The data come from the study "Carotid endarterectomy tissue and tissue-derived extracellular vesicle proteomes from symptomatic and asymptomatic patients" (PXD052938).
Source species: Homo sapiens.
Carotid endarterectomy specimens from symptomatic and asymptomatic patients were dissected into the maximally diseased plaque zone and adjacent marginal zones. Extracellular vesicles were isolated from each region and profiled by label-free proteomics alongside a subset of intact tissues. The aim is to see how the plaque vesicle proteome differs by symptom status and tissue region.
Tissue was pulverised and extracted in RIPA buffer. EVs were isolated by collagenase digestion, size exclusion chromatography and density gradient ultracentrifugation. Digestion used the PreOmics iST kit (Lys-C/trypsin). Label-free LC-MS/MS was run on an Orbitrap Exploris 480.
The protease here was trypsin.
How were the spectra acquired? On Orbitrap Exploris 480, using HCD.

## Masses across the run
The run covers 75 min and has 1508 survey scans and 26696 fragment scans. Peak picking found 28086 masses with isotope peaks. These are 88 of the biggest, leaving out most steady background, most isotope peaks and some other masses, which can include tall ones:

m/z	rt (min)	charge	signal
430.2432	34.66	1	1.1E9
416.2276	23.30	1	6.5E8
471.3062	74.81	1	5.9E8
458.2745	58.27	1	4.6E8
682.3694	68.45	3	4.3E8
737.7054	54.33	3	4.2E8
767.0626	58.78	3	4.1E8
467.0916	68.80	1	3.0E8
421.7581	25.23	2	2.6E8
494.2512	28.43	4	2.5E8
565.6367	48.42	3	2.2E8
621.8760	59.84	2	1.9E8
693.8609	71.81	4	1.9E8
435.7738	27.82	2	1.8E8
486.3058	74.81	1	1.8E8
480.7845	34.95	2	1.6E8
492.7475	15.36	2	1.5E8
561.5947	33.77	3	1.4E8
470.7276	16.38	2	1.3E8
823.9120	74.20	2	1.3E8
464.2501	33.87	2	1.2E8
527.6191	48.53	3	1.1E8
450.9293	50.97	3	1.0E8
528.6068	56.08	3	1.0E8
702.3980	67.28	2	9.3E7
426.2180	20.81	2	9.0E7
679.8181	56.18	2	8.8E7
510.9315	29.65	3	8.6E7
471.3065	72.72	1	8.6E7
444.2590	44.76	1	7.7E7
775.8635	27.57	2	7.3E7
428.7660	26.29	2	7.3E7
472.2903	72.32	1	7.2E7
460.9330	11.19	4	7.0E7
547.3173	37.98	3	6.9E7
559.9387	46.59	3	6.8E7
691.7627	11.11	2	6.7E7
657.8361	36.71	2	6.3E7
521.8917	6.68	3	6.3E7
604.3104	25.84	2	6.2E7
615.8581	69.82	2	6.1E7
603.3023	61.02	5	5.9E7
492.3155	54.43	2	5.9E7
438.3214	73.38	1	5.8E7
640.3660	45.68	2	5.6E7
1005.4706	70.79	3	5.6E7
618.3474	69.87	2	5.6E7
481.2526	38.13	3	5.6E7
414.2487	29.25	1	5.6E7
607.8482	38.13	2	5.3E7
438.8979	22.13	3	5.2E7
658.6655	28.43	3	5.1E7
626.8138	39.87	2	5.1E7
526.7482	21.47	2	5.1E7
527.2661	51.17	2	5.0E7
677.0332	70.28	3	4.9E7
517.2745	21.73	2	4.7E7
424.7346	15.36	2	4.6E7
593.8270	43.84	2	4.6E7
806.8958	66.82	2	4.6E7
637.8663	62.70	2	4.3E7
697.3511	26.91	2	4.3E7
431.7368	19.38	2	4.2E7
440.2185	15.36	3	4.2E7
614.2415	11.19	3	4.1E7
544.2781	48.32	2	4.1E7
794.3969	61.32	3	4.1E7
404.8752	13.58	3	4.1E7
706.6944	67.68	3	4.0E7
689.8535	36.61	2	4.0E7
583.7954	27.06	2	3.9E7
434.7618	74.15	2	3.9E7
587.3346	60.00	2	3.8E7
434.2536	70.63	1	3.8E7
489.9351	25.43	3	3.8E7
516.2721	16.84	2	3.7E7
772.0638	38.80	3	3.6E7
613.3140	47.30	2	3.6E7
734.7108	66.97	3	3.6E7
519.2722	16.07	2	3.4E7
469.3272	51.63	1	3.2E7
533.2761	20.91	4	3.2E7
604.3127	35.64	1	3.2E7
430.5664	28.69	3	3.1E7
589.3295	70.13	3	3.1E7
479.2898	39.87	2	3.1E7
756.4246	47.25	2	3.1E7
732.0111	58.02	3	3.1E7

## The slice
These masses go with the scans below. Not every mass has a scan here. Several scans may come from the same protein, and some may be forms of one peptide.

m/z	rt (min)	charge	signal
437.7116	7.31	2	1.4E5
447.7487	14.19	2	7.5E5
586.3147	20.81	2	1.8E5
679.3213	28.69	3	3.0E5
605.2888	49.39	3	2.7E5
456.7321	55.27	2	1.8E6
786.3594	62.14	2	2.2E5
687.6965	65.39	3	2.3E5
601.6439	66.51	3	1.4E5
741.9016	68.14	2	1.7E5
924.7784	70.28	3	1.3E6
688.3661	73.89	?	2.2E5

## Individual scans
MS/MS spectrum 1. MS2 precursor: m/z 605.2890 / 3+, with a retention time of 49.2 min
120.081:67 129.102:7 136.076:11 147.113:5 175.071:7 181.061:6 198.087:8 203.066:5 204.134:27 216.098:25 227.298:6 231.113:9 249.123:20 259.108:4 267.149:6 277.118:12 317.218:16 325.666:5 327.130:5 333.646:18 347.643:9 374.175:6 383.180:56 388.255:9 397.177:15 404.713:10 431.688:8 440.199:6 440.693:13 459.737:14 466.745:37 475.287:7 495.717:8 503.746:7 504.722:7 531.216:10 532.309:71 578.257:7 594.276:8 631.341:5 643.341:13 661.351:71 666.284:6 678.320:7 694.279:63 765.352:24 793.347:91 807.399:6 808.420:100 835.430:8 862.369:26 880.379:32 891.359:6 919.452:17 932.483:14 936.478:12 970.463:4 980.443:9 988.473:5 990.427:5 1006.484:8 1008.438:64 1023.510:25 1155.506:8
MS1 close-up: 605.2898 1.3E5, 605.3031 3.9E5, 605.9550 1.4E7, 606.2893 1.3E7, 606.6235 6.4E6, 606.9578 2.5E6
Possible peptides: not identified

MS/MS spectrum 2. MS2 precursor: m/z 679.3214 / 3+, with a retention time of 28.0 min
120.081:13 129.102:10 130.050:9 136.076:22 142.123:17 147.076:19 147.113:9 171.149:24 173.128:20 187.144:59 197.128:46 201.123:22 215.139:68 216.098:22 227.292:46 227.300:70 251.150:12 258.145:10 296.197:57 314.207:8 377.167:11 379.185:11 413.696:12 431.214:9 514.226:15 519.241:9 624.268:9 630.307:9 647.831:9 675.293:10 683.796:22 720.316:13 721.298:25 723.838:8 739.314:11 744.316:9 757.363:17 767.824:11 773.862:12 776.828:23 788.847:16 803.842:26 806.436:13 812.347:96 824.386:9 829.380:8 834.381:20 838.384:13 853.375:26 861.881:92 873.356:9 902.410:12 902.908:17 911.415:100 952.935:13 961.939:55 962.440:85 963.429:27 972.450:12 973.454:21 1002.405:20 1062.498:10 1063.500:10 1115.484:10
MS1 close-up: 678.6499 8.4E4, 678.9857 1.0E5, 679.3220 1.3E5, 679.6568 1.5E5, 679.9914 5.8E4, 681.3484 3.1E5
Possible peptides:
  ITVVAGEHNIEETEHTEQ	confident
From: Coagulation factor IX (F9, P00740)
Ions assigned: y1 (147.08) | y3 (377.17) | y4 (514.23) | y6 (744.32) | y7 (873.36) | y8 (1002.41) | y9 (1115.48) | y11^2+ (683.80) | y13^2+ (776.83) | y14^2+ (812.35) | y15^2+ (861.88) | y16^2+ (911.42) | y17^2+ (961.94) | b2 (215.14) | b3 (314.21) | y1-17 (130.05) | y12-18^2+ (739.31) | y13-18^2+ (767.82) | y15-17^2+ (853.38) | y16-18^2+ (902.41) | y16-17^2+ (902.91) | y17-18^2+ (952.94) | b2-18 (197.13) | b3-18 (296.20) | a2 (187.14) | int TV-28 (173.13) | int TV (201.12) | y17^2+ M+1 (962.44)

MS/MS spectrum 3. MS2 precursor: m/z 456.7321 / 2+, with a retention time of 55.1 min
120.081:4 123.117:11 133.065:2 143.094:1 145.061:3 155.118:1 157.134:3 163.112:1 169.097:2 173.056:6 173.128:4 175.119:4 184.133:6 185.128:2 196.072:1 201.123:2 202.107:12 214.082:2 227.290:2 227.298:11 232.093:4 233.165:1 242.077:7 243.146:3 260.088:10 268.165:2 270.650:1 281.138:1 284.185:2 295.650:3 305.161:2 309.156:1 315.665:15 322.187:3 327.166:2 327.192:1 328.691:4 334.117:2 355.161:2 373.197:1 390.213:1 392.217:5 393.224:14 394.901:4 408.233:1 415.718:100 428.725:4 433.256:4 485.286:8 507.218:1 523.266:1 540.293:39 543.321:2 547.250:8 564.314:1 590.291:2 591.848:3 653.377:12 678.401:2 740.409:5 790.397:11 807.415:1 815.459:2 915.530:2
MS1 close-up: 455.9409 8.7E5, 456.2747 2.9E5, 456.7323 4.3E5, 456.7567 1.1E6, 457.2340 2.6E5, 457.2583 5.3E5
Possible peptides:
  N[Deamidated]GSLFAFR	confident
From: Vitronectin (VTN, P04004)
Ions assigned: y1 (175.12) | y2 (322.19) | y3 (393.22) | y4 (540.29) | y4^2+ (270.65) | y5 (653.38) | y5^2+ (327.19) | y6 (740.41) | b2 (173.06) | b3 (260.09) | y2-17 (305.16) | y4-17 (523.27) | y7-18^2+ (390.21) | b3-18 (242.08) | b4-18 (355.16) | a2 (145.06) | a3 (232.09) | imm. F (120.08)

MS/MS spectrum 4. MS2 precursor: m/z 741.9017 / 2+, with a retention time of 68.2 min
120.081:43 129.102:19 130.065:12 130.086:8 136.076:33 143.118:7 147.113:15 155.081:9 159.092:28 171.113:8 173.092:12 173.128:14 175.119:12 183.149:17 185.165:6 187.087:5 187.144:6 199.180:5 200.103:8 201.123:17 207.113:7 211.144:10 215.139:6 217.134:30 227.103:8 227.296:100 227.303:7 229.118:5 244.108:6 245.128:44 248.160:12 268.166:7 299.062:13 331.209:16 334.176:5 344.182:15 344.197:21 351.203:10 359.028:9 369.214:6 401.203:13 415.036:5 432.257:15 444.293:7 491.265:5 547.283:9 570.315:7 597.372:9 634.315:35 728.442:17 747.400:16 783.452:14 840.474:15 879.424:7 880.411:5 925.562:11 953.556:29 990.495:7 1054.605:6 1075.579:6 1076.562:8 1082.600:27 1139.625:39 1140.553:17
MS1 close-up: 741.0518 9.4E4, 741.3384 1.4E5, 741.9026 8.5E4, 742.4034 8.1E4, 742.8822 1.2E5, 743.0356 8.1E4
Possible peptides:
  LIRDVWGIEGPID	confident
From: Vitronectin (VTN, P04004)
Ions assigned: y3 (344.18) | y4 (401.20) | b5 (597.37) | b6 (783.45) | b7 (840.47) | b8 (953.56) | b9 (1082.60) | b10 (1139.63) | b10^2+ (570.32) | y2-18 (229.12) | a2 (199.18) | a8 (925.56) | a9 (1054.61) | int GPI (268.17) | imm. W (159.09)

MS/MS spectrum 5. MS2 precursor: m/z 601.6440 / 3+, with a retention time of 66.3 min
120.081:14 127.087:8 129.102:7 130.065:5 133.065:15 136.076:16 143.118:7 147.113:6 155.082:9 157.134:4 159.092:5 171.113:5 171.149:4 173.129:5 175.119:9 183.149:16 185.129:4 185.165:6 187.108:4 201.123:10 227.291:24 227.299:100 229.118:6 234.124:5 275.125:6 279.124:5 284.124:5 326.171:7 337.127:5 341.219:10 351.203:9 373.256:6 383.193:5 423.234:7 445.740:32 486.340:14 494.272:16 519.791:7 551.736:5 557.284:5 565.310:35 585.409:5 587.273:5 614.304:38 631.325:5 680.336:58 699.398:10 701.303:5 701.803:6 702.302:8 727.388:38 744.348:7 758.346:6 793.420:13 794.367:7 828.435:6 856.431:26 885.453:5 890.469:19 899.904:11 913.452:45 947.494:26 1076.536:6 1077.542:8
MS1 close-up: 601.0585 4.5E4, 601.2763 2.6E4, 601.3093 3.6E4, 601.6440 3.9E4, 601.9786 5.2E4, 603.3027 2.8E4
Possible peptides:
  RDVWGIEGPIDAAFTR	confident
From: Vitronectin (VTN, P04004)
Ions assigned: y1 (175.12) | y3 (423.23) | y4 (494.27) | y5 (565.31) | y6 (680.34) | y7 (793.42) | y8 (890.47) | y8^2+ (445.74) | y9 (947.49) | y10 (1076.54) | b4 (557.28) | b5 (614.30) | b6 (727.39) | b7 (856.43) | b8 (913.45) | a6 (699.40) | a7 (828.44) | a8 (885.45) | int GP-28 (127.09) | int GI-28 (143.12) | int GP (155.08) | int GI (171.11) | int ID-28 (201.12) | int ID (229.12) | int EGP (284.12) | int PID (326.17) | int GPID (383.19) | imm. F (120.08) | imm. W (159.09) | y10 M+1 (1077.54)

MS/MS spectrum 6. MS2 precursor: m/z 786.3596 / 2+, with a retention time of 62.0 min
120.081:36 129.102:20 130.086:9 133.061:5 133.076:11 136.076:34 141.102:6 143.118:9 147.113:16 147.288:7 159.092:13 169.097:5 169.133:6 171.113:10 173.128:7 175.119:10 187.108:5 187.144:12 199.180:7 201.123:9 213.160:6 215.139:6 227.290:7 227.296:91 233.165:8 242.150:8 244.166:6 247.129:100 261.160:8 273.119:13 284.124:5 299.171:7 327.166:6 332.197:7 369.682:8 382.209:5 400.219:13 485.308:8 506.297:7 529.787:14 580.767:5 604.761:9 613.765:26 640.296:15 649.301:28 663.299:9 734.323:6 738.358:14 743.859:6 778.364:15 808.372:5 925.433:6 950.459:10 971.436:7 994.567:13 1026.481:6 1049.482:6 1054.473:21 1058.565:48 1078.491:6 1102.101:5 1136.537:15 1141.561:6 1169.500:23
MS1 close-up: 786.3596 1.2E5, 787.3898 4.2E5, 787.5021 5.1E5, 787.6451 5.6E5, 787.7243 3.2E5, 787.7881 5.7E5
Possible peptides:
  GSQYWRFEDGVLD	confident
From: Vitronectin (VTN, P04004)
Ions assigned: y2 (247.13) | y8 (950.46) | y9 (1136.54) | b3 (273.12) | b6 (778.36) | b7 (925.43) | b8 (1054.47) | b9 (1169.50) | b10^2+ (613.77) | b11^2+ (663.30) | b10-18^2+ (604.76) | a8 (1026.48) | imm. F (120.08) | imm. Y (136.08) | imm. W (159.09)

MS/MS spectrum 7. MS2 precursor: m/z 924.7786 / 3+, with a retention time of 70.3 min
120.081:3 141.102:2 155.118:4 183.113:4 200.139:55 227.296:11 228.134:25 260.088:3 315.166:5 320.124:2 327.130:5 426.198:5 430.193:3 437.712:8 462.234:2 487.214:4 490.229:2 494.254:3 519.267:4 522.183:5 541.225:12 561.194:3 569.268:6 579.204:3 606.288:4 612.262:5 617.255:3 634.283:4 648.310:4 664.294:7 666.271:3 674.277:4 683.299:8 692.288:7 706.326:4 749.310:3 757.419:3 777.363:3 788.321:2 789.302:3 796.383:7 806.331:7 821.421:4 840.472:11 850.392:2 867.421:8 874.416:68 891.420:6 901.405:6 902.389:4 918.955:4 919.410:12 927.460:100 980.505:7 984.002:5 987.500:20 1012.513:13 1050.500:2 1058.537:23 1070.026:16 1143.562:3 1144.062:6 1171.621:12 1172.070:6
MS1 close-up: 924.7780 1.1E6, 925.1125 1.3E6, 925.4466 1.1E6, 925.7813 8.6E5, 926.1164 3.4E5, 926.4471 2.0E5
Possible peptides:
  NISDGFDGIPDNVDAALALPAHSYSGR	confident
From: Vitronectin (VTN, P04004)
Ions assigned: y5 (569.27) | y6 (706.33) | y7 (777.36) | y8 (874.42) | y8^2+ (437.71) | y9 (987.50) | y9^2+ (494.25) | y10 (1058.54) | y11 (1171.62) | y16^2+ (821.42) | y18^2+ (927.46) | y19^2+ (984.00) | y20^2+ (1012.51) | y21^2+ (1070.03) | y22^2+ (1143.56) | y23^2+ (1172.07) | b2 (228.13) | b3 (315.17) | b4 (430.19) | b5 (487.21) | b6 (634.28) | b7 (749.31) | b8 (806.33) | b9 (919.41) | y18-17^2+ (918.96) | b6-17 (617.26) | b8-18 (788.32) | b8-17 (789.30) | b9-18 (901.41) | b9-17 (902.39) | a2 (200.14) | a6 (606.29) | a9 (891.42) | int SDG (260.09) | int DGF (320.12) | int PDN (327.13) | int PDNV (426.20) | int PDNVD (541.23) | int PDNVDA (612.26) | imm. F (120.08) | y22^2+ M+1 (1144.06)

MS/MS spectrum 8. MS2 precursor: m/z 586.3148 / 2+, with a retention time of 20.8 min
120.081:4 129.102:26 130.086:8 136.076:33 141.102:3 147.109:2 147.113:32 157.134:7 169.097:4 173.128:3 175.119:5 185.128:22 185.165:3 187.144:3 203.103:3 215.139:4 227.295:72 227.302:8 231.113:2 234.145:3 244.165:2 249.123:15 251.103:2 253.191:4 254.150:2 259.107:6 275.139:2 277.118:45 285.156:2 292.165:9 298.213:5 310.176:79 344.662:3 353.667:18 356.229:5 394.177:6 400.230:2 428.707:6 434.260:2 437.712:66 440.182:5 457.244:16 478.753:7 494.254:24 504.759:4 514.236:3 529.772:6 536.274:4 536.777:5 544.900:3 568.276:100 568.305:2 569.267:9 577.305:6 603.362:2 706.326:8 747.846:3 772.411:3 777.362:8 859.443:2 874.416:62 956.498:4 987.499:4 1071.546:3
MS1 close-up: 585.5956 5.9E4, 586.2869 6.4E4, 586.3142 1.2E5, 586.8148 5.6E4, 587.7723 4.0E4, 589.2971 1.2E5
Against scan 7, this peptide measures about 1600.70 Da lighter. Shared peaks include scan 7's y5, y6, y7, y8, y8^2+, y9 and y9^2+.
Possible peptides:
  LALPAHSYSGR	confident
From: Vitronectin (VTN, P04004)
Ions assigned: y1 (175.12) | y5 (569.27) | y6 (706.33) | y6^2+ (353.67) | y7 (777.36) | y8 (874.42) | y8^2+ (437.71) | y9 (987.50) | y9^2+ (494.25) | y10^2+ (529.77) | b2 (185.13) | b3 (298.21) | b6 (603.36) | y6-18^2+ (344.66) | y8-18^2+ (428.71) | a2 (157.13) | precursor-18^2+ (577.31) | imm. Y (136.08)

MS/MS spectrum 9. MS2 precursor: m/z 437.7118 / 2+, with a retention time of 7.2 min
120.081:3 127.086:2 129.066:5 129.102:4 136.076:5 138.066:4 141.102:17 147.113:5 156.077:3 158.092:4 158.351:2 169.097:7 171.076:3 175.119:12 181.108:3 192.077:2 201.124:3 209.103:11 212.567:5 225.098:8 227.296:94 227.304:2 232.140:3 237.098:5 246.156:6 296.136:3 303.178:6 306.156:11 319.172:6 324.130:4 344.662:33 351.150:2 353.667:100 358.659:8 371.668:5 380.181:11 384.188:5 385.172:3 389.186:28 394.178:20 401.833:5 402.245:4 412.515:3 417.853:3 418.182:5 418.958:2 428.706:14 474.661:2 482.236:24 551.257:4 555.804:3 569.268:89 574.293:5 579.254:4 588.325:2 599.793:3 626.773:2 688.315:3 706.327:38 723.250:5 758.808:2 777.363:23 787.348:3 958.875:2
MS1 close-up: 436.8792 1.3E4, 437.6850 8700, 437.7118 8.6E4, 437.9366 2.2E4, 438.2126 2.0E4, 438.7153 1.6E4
Compared with scan 8, the neutral mass is about 297.21 Da lighter. The peaks in common include that scan's y1, y5, y6, y6^2+ and y7. Moved by the same mass: that scan's b6 to 306.16 (b3 here).
Possible peptides:
  PAHSYSGR	confident
From: Vitronectin (VTN, P04004)
Ions assigned: y1 (175.12) | y2 (232.14) | y3 (319.17) | y4 (482.24) | y5 (569.27) | y6 (706.33) | y6^2+ (353.67) | y7 (777.36) | y7^2+ (389.19) | b2 (169.10) | b3 (306.16) | y1-17 (158.09) | y5-18 (551.26) | y6-18 (688.32) | y6-18^2+ (344.66) | y7-18^2+ (380.18) | a2 (141.10) | precursor-18^2+ (428.71) | int AH-28 (181.11) | int AH (209.10) | int HS (225.10) | int AHS (296.14) | imm. Y (136.08)

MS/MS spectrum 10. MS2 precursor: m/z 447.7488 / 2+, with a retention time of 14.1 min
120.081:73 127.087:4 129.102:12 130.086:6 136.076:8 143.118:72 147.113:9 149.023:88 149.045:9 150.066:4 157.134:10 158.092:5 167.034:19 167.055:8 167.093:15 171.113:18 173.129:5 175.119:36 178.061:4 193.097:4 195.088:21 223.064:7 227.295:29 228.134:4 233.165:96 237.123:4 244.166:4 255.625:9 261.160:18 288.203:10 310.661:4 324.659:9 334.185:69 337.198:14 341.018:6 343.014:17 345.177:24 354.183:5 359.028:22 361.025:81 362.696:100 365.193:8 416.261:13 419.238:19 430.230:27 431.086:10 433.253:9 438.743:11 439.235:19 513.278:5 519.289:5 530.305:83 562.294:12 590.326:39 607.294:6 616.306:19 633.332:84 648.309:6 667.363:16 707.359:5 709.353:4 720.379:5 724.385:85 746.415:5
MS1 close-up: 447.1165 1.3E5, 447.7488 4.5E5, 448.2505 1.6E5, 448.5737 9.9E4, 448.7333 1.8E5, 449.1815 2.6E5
Possible peptides:
  NIHGNALR	likely
From: Cytospin-B (SPECC1, Q5M775), if the peptide is right
Ions assigned: y1 (175.12) | y2 (288.20) | y5 (530.31) | y6 (667.36) | y6^2+ (334.19) | b2 (228.13) | b3 (365.19) | b6 (607.29) | b7 (720.38) | y1-17 (158.09) | y5-17 (513.28) | a3 (337.20) | precursor-18^2+ (438.74) | precursor-17^2+ (439.24)

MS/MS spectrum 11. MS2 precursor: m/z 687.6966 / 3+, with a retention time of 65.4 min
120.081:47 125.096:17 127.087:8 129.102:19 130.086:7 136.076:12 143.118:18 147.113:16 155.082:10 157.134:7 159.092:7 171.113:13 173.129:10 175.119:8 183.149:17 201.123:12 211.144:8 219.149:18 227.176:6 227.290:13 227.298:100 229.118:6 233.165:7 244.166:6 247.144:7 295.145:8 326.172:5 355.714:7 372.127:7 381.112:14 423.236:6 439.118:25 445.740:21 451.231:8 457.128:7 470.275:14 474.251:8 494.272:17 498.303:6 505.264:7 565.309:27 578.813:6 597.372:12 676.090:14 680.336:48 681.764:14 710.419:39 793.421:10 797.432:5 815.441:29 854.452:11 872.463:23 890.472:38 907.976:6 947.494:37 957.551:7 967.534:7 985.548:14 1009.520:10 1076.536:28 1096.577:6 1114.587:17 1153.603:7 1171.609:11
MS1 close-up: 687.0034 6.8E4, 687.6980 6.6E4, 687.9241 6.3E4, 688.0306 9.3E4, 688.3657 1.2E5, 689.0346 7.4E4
Relative to scan 5, the neutral mass is about 258.16 Da heavier. The peaks in common include that scan's y4, y5, y6, y7, y8, y8^2+, y9 and y10. Moved by the same mass: scan 5's b4 to 815.44 (b6 here), b5 to 872.46 (b7 here), b6 to 985.55 (b8 here), b7 to 1114.59 (b9 here), b8 to 1171.61 (b10 here).
Possible peptides:
  LIRDVW[Dioxidation]GIEGPIDAAFTR	probable
From: Vitronectin (VTN, P04004)
Ions assigned: y1 (175.12) | y3 (423.24) | y4 (494.27) | y5 (565.31) | y6 (680.34) | y7 (793.42) | y8 (890.47) | y8^2+ (445.74) | y9 (947.49) | y9^2+ (474.25) | y10 (1076.54) | b2 (227.18) | b4 (498.30) | b5 (597.37) | b6 (815.44) | b7 (872.46) | b8 (985.55) | b9 (1114.59) | b10 (1171.61) | b6-18 (797.43) | b7-18 (854.45) | b8-18 (967.53) | b9-18 (1096.58) | b10-18 (1153.60) | a8 (957.55) | int GP-28 (127.09) | int GI-28 (143.12) | int GP (155.08) | int GI (171.11) | int PI-28 (183.15) | int ID-28 (201.12) | int PI (211.14) | int ID (229.12) | int PID (326.17) | imm. F (120.08) | imm. W (159.09)

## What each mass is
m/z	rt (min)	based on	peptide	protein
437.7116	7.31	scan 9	PAHSYSGR	VTN
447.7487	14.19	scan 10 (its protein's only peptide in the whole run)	NIHGNALR (uncertain)	SPECC1, if the peptide is right (rests on one peptide)
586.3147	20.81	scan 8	LALPAHSYSGR	VTN
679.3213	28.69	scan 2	ITVVAGEHNIEETEHTEQ	F9
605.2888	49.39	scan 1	unassigned	-
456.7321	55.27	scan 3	N[Deamidated]GSLFAFR	VTN
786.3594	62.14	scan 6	GSQYWRFEDGVLD	VTN
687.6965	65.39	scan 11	LIRDVW[Dioxidation]GIEGPIDAAFTR	VTN
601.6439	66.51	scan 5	RDVWGIEGPIDAAFTR	VTN
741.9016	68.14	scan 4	LIRDVWGIEGPID	VTN
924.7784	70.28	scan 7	NISDGFDGIPDNVDAALALPAHSYSGR	VTN
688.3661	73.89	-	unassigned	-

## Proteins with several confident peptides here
- Scans 3, 4, 5, 6, 7, 8, 9 and 11: 8 peptides of Vitronectin (VTN, P04004). These scans cover residues 169-176, 195-212, 224-236 and 242-268 of its 478 residues.